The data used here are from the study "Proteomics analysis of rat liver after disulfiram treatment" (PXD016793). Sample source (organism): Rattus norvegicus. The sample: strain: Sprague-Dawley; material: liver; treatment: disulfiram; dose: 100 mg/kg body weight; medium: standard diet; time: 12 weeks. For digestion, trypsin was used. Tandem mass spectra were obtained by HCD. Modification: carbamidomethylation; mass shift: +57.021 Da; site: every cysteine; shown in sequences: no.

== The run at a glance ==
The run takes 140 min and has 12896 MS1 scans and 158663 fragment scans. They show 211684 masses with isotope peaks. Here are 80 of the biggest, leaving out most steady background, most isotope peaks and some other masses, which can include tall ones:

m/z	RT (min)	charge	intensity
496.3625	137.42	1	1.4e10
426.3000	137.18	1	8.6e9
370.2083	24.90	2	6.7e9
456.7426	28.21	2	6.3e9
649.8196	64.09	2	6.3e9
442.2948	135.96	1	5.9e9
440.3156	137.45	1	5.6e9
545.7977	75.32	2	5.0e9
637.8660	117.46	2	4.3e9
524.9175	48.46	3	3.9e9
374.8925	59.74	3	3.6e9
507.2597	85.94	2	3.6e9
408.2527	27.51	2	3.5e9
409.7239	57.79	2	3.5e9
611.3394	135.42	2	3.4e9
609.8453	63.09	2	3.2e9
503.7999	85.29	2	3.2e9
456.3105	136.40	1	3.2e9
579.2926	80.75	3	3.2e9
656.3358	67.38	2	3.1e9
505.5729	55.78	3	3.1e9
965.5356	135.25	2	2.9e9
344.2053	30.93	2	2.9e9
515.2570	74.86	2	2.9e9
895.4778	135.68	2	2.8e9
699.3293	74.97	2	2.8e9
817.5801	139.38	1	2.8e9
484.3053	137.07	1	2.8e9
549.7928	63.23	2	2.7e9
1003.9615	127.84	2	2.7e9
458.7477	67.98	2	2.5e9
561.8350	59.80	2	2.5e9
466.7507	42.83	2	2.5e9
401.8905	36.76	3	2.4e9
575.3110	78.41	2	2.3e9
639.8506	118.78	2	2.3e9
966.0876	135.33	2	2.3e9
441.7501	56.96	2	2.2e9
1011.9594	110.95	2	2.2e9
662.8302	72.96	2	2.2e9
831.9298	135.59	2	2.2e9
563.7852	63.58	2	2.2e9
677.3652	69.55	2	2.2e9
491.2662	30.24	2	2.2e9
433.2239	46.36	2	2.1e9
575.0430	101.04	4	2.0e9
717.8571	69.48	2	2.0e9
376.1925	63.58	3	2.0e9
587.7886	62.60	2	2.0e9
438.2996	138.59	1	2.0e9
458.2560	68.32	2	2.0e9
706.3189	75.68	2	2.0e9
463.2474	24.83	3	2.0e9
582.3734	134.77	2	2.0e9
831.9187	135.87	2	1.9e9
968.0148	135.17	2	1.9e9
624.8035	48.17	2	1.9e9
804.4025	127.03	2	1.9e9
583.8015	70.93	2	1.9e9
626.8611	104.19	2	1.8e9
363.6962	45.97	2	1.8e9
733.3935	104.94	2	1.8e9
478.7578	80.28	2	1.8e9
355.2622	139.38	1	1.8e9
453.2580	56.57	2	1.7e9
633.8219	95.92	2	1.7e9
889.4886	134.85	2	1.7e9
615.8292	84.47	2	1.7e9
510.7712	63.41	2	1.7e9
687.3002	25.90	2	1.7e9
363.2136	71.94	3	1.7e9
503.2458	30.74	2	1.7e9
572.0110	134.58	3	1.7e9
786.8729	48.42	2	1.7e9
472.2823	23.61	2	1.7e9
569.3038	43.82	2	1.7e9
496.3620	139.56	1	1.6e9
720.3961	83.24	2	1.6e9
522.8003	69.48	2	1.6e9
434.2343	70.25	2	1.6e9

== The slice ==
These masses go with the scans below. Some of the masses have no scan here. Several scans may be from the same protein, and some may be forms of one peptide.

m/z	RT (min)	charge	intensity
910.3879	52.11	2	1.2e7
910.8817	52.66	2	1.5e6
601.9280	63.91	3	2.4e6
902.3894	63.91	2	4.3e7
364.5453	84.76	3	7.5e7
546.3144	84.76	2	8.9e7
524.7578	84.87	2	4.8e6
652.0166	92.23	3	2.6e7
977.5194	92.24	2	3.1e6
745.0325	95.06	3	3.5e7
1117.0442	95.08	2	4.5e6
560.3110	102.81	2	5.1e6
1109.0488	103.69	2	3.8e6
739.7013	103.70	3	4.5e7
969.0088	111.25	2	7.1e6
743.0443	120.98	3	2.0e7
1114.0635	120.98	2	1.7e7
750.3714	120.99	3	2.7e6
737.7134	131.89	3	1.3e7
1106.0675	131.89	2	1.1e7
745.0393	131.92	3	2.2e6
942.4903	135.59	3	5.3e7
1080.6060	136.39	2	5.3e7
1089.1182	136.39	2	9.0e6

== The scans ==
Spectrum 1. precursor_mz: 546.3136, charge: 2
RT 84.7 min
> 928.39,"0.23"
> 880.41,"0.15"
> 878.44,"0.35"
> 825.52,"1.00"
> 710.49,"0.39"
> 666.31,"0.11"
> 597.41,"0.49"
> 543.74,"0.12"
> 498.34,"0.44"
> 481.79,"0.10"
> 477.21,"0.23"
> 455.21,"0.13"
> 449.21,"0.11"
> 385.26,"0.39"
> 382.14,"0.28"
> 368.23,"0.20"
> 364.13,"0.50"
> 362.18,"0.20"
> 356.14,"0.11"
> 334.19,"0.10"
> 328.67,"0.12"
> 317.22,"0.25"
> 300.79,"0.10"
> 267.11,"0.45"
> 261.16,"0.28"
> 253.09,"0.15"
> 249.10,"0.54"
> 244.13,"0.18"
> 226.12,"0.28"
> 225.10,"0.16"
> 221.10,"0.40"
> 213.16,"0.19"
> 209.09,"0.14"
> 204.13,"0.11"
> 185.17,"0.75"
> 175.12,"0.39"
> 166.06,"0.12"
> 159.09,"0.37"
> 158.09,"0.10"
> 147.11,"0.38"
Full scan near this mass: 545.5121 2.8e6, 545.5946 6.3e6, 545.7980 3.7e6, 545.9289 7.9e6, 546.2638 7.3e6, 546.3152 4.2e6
Match: EHDLVLPIR (high)
Source protein: Fatty acid synthase (Fasn, P12785)
Interpreted peaks: 158.09 y1-NH3, 175.12 y1, 185.17 int LV-CO, 213.16 int LV, 225.10 int HD-CO, 249.10 b2-H2O, 253.09 int HD, 267.11 b2, 364.13 b3-H2O, 368.23 y3-NH3, 382.14 b3, 385.26 y3, 477.21 b4-H2O, 481.79 y8++, 498.34 y4, 597.41 y5, 710.49 y6, 825.52 y7

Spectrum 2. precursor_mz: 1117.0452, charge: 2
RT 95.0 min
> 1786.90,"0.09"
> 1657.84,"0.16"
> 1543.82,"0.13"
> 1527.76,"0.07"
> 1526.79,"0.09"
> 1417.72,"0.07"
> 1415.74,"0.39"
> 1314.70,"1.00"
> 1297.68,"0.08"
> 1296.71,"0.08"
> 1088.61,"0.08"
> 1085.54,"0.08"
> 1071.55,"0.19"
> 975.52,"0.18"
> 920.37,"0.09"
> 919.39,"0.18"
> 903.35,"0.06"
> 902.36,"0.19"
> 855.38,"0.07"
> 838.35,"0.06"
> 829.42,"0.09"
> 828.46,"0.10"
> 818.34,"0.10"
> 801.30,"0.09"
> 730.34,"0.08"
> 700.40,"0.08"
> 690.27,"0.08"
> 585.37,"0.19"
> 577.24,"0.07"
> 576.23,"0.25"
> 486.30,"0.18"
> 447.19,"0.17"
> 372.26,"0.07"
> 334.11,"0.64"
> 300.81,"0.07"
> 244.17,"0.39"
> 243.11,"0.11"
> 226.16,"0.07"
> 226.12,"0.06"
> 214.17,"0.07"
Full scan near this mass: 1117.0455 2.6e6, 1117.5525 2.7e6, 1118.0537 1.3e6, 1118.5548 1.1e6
Match: DAM(+15.99)LENQTPELFQDVNKPK (high)
Source protein: Fatty acid synthase (Fasn, P12785)
Interpreted peaks: 226.16 y2-H2O, 243.11 int NQ, 244.17 y2, 334.11 b3, 372.26 y3, 447.19 b4, 486.30 y4, 576.23 b5, 585.37 y5, 690.27 b6, 700.40 y6, 730.34 int PELFQD, 801.30 b7-NH3, 818.34 b7, 828.46 y7, 829.42 y14++, 855.38 b8-CH4SO, 902.36 b8-NH3, 919.39 b8, 975.52 y8, 1088.61 y9, 1296.71 y11-H2O, 1297.68 y11-NH3, 1314.70 y11, 1415.74 y12, 1526.79 y13-NH3, 1543.82 y13, 1657.84 y14, 1786.90 y15

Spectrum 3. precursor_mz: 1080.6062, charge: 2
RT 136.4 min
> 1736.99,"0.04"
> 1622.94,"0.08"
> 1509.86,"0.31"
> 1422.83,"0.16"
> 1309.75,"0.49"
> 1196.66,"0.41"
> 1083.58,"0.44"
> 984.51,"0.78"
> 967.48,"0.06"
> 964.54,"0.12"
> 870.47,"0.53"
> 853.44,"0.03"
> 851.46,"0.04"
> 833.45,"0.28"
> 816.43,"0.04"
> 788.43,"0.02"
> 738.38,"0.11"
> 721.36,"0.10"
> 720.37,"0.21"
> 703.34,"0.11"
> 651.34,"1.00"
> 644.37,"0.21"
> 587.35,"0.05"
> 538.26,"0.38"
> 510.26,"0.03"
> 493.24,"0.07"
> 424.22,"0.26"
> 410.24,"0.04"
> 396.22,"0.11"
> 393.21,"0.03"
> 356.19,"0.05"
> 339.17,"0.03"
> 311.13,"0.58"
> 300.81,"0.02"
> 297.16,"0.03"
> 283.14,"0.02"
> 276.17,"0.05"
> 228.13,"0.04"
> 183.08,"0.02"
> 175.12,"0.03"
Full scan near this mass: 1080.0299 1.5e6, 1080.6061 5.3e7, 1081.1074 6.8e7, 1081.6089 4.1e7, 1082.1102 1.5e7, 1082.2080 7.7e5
Match: (-17.03)-QAQLNLSILLVNPEGPTLTR (high)
Source protein: Fatty acid synthase (Fasn, P12785)
Interpreted peaks: 175.12 y1, 183.08 b2, 228.13 int LN, 276.17 y2, 283.14 a3, 311.13 b3, 356.19 int QLN, 396.22 a4, 424.22 b4, 510.26 a5, 538.26 b5, 587.35 y5, 644.37 y6, 651.34 b6, 720.37 b7-H2O, 738.38 b7, 833.45 b8-H2O, 851.46 b8, 853.44 y8-NH3, 870.47 y8, 964.54 b9, 967.48 y9-NH3, 984.51 y9, 1083.58 y10, 1196.66 y11, 1309.75 y12, 1422.83 y13, 1509.86 y14, 1622.94 y15, 1736.99 y16

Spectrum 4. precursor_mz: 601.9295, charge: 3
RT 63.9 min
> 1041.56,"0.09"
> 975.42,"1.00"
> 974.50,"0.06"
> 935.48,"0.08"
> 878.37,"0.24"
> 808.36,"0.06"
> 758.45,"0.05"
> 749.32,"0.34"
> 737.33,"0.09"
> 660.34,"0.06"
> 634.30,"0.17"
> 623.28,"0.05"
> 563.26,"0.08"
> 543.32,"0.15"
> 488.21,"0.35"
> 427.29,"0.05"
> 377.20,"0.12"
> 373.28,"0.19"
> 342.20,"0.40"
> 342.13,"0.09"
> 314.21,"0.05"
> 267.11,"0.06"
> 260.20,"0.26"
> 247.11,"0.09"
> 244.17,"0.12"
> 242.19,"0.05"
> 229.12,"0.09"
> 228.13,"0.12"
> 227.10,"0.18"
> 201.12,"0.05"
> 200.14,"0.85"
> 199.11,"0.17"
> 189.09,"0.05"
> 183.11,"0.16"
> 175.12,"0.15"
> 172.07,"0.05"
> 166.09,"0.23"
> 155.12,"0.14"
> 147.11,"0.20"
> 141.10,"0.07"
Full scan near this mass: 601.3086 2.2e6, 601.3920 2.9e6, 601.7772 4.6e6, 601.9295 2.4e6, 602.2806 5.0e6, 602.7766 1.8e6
Match: GNAGQSNYGFANSTMER (fairly high)
Source protein: Fatty acid synthase (Fasn, P12785)
Interpreted peaks: 172.07 b2, 175.12 y1, 623.28 y5, 737.33 y6, 808.36 y7
Probably co-isolated: NIPEDAADMAR/2 at m/z 601.78, with 228.13 b2, 377.20 y3, 563.26 y5, 634.30 y6, 749.32 y7, 878.37 y8, 975.42 y9

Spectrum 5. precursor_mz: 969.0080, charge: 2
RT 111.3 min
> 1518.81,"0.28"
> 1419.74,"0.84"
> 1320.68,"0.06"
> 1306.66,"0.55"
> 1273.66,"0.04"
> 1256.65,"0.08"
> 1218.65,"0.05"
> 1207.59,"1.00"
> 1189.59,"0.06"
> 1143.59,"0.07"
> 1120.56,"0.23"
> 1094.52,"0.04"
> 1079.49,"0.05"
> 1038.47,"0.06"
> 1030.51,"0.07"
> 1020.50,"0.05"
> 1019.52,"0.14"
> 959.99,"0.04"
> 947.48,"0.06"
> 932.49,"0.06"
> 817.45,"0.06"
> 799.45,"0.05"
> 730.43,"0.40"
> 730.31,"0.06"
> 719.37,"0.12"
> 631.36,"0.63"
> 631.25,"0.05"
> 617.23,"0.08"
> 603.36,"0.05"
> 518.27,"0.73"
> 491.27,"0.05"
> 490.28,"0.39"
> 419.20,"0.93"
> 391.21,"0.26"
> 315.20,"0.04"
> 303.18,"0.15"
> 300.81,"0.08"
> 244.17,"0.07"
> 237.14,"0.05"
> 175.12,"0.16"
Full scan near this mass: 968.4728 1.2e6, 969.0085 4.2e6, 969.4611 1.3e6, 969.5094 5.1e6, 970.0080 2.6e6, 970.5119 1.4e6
Match: (-17.03)-QGIHVLVSTSNVSSLEGAR (high)
Source protein: Fatty acid synthase (Fasn, P12785)
Interpreted peaks: 175.12 y1, 237.14 int HV, 303.18 y3, 391.21 a4, 419.20 b4, 490.28 a5, 518.27 b5, 603.36 a6, 631.36 b6, 719.37 y7, 730.43 b7, 799.45 b8-H2O, 817.45 b8, 1120.56 y11, 1207.59 y12, 1218.65 b12, 1306.66 y13, 1419.74 y14, 1518.81 y15

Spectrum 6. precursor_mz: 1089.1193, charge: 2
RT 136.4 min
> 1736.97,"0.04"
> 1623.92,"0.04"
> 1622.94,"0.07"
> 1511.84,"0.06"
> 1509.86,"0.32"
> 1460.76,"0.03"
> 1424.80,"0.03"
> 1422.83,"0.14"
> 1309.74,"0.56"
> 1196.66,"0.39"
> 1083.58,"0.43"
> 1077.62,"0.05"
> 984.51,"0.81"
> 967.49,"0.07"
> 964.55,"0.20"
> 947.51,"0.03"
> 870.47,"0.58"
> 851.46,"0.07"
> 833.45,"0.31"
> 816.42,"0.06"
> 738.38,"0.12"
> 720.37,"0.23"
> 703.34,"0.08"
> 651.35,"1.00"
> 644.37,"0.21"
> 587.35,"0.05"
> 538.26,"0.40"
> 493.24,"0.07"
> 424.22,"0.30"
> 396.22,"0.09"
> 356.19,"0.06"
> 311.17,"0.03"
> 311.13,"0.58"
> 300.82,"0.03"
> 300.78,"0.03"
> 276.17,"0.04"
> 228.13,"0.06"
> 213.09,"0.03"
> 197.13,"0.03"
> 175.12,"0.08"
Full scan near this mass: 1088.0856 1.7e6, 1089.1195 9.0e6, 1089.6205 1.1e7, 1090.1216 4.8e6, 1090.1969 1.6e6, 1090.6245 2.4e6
Against scan 3, this peptide measures about 17.03 Da heavier. Shared peaks include scan 3's y9, y10, y11, y12, y13, y14, y15 and y16.
Match: QAQLNLSILLVNPEGPTLTR (high)
Source protein: Fatty acid synthase (Fasn, P12785)
Interpreted peaks: 175.12 y1, 228.13 int LN, 276.17 y2, 311.13 b3-NH3, 424.22 b4-NH3, 538.26 b5-NH3, 587.35 y5, 644.37 y6, 651.35 b6-NH3, 738.38 b7-NH3, 851.46 b8-NH3, 870.47 y8, 964.55 b9-NH3, 967.49 y9-NH3, 984.51 y9, 1077.62 b10-NH3, 1083.58 y10, 1196.66 y11, 1309.74 y12, 1422.83 y13, 1509.86 y14, 1622.94 y15, 1736.97 y16

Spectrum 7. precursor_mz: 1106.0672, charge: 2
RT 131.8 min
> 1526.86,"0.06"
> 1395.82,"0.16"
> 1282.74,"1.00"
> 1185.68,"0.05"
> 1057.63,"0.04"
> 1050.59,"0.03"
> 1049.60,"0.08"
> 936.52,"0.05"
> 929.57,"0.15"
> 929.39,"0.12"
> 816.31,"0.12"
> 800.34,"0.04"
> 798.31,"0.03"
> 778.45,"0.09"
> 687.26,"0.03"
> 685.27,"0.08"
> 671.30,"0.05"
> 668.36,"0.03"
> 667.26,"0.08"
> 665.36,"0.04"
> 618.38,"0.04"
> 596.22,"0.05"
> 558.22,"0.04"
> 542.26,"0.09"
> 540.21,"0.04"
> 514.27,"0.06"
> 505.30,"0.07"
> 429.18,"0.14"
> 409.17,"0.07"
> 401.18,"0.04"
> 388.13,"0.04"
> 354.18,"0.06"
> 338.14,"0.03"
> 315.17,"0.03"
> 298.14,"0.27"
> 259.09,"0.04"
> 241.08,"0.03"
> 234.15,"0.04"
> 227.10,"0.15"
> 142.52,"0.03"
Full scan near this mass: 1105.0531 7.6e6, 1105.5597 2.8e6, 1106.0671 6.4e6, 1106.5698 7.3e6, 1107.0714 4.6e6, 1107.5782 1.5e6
Match: EEEPEAMLPGAQPTLISAISK (high)
Source protein: Fatty acid synthase (Fasn, P12785)
Interpreted peaks: 227.10 int EP, 234.15 y2, 241.08 b2-H2O, 259.09 b2, 298.14 int PEA, 354.18 int PGAQ, 388.13 b3, 429.18 int PEAM, 505.30 y5, 542.26 int PEAML, 596.22 b5-H2O, 618.38 y6, 667.26 b6-H2O, 685.27 b6, 816.31 b7, 929.39 b8, 929.57 y9, 1057.63 y10, 1185.68 y12, 1282.74 y13, 1395.82 y14, 1526.86 y15

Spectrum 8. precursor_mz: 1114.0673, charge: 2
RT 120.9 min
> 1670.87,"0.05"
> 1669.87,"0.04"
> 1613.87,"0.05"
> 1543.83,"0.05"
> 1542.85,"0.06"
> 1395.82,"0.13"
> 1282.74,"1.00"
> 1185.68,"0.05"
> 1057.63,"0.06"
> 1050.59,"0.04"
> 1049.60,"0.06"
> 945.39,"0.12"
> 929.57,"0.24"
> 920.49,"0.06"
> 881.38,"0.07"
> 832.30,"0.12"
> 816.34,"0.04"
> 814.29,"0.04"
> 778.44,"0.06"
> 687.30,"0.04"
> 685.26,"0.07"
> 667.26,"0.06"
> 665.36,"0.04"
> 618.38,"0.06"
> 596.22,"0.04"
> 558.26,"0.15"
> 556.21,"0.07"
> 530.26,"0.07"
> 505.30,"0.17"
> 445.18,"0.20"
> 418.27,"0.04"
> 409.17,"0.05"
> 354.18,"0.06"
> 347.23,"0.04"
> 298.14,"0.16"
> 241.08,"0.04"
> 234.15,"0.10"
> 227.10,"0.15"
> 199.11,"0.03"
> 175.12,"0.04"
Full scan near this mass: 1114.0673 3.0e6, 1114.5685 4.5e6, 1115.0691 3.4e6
Compared with scan 7, the neutral mass is about 16.00 Da heavier. Shared peaks include scan 7's y2, y5, y6, y9, y10, y12, y13 and y14. Moved by the same mass: that scan's b7 to 832.30, b8 to 945.39, y15 to 1542.85.
Match: EEEPEAM(+15.99)LPGAQPTLISAISK (high)
Source protein: Fatty acid synthase (Fasn, P12785)
Interpreted peaks: 199.11 int PT, 227.10 int EP, 234.15 y2, 241.08 b2-H2O, 298.14 int PEA, 347.23 y3, 354.18 int PGAQ, 418.27 y4, 445.18 int PEAM(+15.99), 505.30 y5, 558.26 int PEAM(+15.99)L, 596.22 b5-H2O, 618.38 y6, 667.26 b6-H2O, 685.26 b6, 814.29 b7-H2O, 832.30 b7, 881.38 b8-CH4SO, 920.49 y18++, 929.57 y9, 945.39 b8, 1057.63 y10, 1185.68 y12, 1282.74 y13, 1395.82 y14, 1542.85 y15, 1613.87 y16

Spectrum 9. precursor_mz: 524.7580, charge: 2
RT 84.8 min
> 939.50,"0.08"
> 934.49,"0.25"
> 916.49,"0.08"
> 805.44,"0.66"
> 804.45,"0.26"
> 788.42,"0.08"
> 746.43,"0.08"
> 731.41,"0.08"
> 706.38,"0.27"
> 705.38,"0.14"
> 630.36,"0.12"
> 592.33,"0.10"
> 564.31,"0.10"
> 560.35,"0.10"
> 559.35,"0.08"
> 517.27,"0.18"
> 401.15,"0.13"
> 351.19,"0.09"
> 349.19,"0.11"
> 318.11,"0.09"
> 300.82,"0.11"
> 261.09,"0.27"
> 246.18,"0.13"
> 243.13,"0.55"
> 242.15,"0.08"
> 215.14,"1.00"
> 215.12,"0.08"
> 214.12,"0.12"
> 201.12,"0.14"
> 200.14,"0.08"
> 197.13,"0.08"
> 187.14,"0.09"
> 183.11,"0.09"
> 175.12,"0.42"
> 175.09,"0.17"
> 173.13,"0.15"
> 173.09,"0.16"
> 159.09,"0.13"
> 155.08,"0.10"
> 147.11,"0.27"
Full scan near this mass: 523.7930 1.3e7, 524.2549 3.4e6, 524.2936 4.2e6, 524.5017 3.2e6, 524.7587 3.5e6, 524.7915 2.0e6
Match: YN(-17.03)GTLNLDR (medium)
Source protein: Fatty acid synthase (Fasn, P12785), if the peptide is right
Interpreted peaks: 175.12 y1, 261.09 b2, 318.11 b3, 401.15 b4-H2O, 517.27 y4, 630.36 y5, 731.41 y6, 788.42 y7

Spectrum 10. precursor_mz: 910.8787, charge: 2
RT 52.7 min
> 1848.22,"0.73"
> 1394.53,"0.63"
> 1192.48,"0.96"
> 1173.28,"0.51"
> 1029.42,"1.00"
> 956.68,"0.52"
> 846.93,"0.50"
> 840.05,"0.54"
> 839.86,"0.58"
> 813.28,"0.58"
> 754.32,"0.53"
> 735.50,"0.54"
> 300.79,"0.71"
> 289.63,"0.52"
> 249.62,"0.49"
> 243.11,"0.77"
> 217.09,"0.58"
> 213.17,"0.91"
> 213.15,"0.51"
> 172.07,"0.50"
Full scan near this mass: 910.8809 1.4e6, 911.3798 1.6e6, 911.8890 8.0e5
Match: GNAGQSNYGFAN(+0.98)STM(+15.99)ER (medium)
Source protein: Fatty acid synthase (Fasn, P12785), if the peptide is right
Interpreted peaks: 172.07 b2, 243.11 b3, 754.32 y6, 1029.42 y9, 1192.48 y10

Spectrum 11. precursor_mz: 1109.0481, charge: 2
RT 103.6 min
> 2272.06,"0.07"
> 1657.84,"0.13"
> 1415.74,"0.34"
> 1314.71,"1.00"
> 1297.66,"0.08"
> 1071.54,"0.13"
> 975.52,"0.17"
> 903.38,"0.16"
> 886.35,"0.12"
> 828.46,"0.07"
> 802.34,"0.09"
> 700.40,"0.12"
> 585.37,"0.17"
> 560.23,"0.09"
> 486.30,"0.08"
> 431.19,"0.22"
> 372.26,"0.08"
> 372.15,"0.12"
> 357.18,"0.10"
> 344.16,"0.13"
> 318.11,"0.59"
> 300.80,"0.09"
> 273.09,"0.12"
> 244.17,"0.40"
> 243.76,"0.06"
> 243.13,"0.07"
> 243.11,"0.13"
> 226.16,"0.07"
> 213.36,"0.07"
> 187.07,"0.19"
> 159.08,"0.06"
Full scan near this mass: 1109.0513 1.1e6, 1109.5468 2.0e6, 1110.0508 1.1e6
Relative to scan 2, this peptide measures about 15.99 Da lighter. Recurring here: scan 2's y4, y5, y6, y7, y8, y11, y12 and y14. Shifted by that mass: that scan's b3 to 318.11, b4 to 431.19, b5 to 560.23, b7 to 802.34, b8 to 903.38.
Match: DAMLENQTPELFQDVNKPK (high)
Source protein: Fatty acid synthase (Fasn, P12785)
Interpreted peaks: 159.08 a2, 187.07 b2, 243.11 int NQ, 243.13 int LE, 244.17 y2, 318.11 b3, 344.16 int NQT, 357.18 int LEN, 372.15 int ENQ, 372.26 y3, 431.19 b4, 486.30 y4, 560.23 b5, 585.37 y5, 700.40 y6, 802.34 b7, 828.46 y7, 886.35 b8-NH3, 903.38 b8, 975.52 y8, 1297.66 y11-NH3, 1314.71 y11, 1415.74 y12, 1657.84 y14

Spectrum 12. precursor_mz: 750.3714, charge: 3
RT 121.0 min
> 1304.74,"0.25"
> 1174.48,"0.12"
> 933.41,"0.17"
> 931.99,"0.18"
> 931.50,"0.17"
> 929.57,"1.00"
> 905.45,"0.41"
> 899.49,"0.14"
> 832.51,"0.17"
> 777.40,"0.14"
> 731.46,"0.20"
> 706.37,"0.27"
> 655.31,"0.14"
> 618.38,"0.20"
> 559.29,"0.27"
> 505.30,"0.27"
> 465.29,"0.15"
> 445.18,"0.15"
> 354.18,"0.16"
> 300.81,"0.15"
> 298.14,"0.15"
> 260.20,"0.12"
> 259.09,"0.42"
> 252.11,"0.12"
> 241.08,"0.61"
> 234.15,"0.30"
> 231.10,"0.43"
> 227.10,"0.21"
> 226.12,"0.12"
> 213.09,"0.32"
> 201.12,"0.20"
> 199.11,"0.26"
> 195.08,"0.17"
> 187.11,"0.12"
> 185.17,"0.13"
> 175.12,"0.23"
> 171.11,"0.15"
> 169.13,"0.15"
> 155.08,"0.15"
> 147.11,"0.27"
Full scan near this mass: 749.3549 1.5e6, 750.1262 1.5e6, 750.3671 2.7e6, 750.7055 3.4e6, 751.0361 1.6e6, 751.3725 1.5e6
Match: EEEPEAM(+15.99)LPGAQPTLISAISK plus a sodium ion in place of a proton (+21.982 Da), site not determined (very low) or EEEPEAMLP(+15.99)GAQPTLISAISK with a sodium ion in place of a proton (+21.982 Da); the site is not settled (very low)
Positional isomers that this scan does not fully resolve.
Source protein: Fatty acid synthase (Fasn, P12785), if the peptide is right
Interpreted peaks (first sequence): 147.11 y1, 155.08 int PG, 171.11 int PT-CO, 199.11 int PT, 201.12 y4-NH3++, 226.12 int QP, 227.10 int EP, 231.10 a2, 234.15 y2, 241.08 b2-H2O, 259.09 b2, 354.18 int PGAQ, 465.29 y9++, 505.30 y5, 618.38 y6, 731.46 y7, 832.51 y8, 929.57 y9, 1174.48 b11-H2O

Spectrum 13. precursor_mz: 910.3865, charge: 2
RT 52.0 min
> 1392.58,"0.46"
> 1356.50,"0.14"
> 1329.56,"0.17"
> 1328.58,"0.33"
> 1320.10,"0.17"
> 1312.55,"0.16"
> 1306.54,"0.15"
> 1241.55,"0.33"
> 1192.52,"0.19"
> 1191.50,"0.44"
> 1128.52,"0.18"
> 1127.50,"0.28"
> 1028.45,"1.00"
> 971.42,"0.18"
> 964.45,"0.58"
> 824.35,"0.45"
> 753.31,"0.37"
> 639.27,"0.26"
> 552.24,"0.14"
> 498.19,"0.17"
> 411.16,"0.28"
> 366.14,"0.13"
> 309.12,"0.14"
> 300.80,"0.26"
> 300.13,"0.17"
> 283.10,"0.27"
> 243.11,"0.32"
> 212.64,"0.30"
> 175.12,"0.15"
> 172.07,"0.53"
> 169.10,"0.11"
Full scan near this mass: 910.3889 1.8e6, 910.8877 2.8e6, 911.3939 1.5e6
Against scan 4, this peptide measures about 15.99 Da heavier. The peaks in common include that scan's b2 and y1. Moved by the same mass: that scan's y5 to 639.27, y6 to 753.31, y7 to 824.35.
Match: GNAGQSNYGFANSTM(+15.99)ER (high)
Source protein: Fatty acid synthase (Fasn, P12785)
Interpreted peaks: 172.07 b2, 175.12 y1, 243.11 b3, 283.10 b4-NH3, 300.13 b4, 411.16 b5-NH3, 498.19 b6-NH3, 552.24 y4, 639.27 y5, 753.31 y6, 824.35 y7, 971.42 y8, 1028.45 y9, 1191.50 y10, 1241.55 y11-CH4SO, 1328.58 y12-CH4SO, 1392.58 y12

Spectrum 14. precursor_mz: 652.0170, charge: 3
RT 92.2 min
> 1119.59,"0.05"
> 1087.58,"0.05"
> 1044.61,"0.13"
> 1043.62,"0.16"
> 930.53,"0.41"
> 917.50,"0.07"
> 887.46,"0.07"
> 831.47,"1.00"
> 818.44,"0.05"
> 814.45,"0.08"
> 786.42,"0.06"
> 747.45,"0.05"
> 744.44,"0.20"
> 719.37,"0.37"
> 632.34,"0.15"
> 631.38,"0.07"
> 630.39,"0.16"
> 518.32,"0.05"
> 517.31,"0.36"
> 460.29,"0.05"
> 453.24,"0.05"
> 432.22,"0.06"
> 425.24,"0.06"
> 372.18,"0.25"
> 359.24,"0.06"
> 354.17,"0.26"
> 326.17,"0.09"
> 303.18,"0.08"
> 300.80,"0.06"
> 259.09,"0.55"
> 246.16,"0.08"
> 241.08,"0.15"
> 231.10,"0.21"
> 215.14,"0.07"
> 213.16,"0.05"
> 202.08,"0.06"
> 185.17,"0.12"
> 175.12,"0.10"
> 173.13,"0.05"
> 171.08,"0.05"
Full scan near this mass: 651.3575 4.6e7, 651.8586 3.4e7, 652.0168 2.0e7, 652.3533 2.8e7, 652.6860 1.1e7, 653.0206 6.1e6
Relative to scan 5, this peptide measures about 17.03 Da heavier. The peaks in common include that scan's y1, y3 and y7. Moved by the same mass: scan 5's b7 to 747.45.
Match: QGIHVLVSTSNVSSLEGAR (fairly high)
Source protein: Fatty acid synthase (Fasn, P12785)
Interpreted peaks: 175.12 y1, 246.16 y2, 303.18 y3, 432.22 y4, 632.34 y6, 719.37 y7, 747.45 b7, 818.44 y8

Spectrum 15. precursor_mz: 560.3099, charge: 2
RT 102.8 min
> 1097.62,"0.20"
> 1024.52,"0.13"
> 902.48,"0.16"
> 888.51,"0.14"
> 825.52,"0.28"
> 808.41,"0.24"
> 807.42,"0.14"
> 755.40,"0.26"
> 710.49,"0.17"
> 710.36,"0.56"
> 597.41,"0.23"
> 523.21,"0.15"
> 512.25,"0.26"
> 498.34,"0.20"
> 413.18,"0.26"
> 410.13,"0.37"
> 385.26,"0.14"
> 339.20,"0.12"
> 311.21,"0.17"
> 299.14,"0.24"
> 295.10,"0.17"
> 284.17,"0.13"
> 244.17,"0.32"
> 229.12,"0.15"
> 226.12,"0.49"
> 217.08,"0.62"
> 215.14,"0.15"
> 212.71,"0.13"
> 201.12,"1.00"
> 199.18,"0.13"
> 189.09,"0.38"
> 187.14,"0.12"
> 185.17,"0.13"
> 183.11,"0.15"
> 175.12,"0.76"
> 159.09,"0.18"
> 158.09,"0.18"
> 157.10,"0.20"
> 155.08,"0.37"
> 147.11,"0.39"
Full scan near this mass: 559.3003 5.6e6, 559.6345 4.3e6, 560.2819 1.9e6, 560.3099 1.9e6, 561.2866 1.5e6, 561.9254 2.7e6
Compared with scan 1, this peptide measures about 27.99 Da heavier. The peaks in common include that scan's y1, y3, y4, y5, y6 and y7. Moved by the same mass: that scan's b2 to 295.10, b3 to 410.13.
Match: (+27.99)-EHDLVLPIR (medium)
Source protein: Fatty acid synthase (Fasn, P12785), if the peptide is right
Interpreted peaks: 158.09 y1-NH3, 175.12 y1, 295.10 b2, 385.26 y3, 410.13 b3, 498.34 y4, 523.21 b4, 597.41 y5, 710.49 y6, 825.52 y7

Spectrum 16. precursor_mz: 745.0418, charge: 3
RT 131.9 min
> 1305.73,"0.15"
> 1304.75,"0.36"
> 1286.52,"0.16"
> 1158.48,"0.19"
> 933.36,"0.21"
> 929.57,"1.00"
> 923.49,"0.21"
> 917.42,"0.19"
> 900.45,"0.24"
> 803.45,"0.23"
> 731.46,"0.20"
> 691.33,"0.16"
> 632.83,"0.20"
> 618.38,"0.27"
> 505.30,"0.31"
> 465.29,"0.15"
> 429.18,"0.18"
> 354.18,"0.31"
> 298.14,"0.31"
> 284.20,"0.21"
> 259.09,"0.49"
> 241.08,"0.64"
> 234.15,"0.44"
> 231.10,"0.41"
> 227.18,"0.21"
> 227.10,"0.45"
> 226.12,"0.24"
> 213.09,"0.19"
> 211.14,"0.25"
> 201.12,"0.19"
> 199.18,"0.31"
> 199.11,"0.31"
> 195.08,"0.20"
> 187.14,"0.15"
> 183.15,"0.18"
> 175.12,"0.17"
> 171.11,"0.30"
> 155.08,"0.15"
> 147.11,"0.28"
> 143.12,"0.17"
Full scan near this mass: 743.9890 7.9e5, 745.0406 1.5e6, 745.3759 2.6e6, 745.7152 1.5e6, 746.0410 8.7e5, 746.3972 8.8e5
Match: EEEPEAMLPGAQPTLISAISK plus a sodium ion in place of a proton (+21.982 Da), site not determined (low)
Source protein: Fatty acid synthase (Fasn, P12785), if the peptide is right
Interpreted peaks: 147.11 y1, 155.08 int PG, 171.11 int PT-CO, 183.15 int LP-CO, 199.11 int PT, 199.18 int LI-CO, 201.12 y4-NH3++, 211.14 int LP, 226.12 int QP, 227.10 int EP, 227.18 int LI, 231.10 a2, 234.15 y2, 241.08 b2-H2O, 259.09 b2, 354.18 int PGAQ, 465.29 y9++, 505.30 y5, 618.38 y6, 731.46 y7, 923.49 y18++, 929.57 y9, 933.36 b8-H2O, 1158.48 b11-H2O, 1286.52 b12-H2O

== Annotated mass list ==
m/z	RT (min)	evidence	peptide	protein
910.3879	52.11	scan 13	GNAGQSNYGFANSTM(+15.99)ER	Fasn
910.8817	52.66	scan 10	GNAGQSNYGFAN(+0.98)STM(+15.99)ER (uncertain)	Fasn, if the peptide is right
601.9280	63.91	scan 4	GNAGQSNYGFANSTMER	Fasn
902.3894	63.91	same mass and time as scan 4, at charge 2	GNAGQSNYGFANSTMER	Fasn
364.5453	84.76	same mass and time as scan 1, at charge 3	EHDLVLPIR	Fasn
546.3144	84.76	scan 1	EHDLVLPIR	Fasn
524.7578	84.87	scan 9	YN(-17.03)GTLNLDR (uncertain)	Fasn, if the peptide is right
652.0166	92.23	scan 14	QGIHVLVSTSNVSSLEGAR	Fasn
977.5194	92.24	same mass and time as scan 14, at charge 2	QGIHVLVSTSNVSSLEGAR	Fasn
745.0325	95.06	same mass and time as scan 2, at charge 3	DAM(+15.99)LENQTPELFQDVNKPK	Fasn
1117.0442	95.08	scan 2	DAM(+15.99)LENQTPELFQDVNKPK	Fasn
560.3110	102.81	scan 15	(+27.99)-EHDLVLPIR (uncertain)	Fasn, if the peptide is right
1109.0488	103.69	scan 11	DAMLENQTPELFQDVNKPK	Fasn
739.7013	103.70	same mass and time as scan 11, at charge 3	DAMLENQTPELFQDVNKPK	Fasn
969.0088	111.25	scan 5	(-17.03)-QGIHVLVSTSNVSSLEGAR	Fasn
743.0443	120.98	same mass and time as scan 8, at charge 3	EEEPEAM(+15.99)LPGAQPTLISAISK	Fasn
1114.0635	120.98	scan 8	EEEPEAM(+15.99)LPGAQPTLISAISK	Fasn
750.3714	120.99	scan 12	EEEPEAM(+15.99)LPGAQPTLISAISK, carrying a sodium ion in place of a proton (+21.982 Da) at an undetermined site (only a guess)	Fasn, if the peptide is right
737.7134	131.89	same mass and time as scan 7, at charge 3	EEEPEAMLPGAQPTLISAISK	Fasn
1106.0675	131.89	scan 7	EEEPEAMLPGAQPTLISAISK	Fasn
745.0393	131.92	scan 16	EEEPEAMLPGAQPTLISAISK + a sodium ion in place of a proton (+21.982 Da) (site open) (only a guess)	Fasn, if the peptide is right
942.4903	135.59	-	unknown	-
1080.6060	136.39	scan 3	(-17.03)-QAQLNLSILLVNPEGPTLTR	Fasn
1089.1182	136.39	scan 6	QAQLNLSILLVNPEGPTLTR	Fasn

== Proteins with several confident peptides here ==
- Scans 1, 2, 3, 4, 5, 6, 7, 8, 11, 13 and 14: 6 peptides of Fatty acid synthase (Fasn, P12785). These scans cover residues 1852-1872, 1929-1947, 1971-1989, 2021-2037, 2164-2172 and 2208-2227 of its 2505 residues. Scans 9, 10, 12, 15 and 16 may belong here too.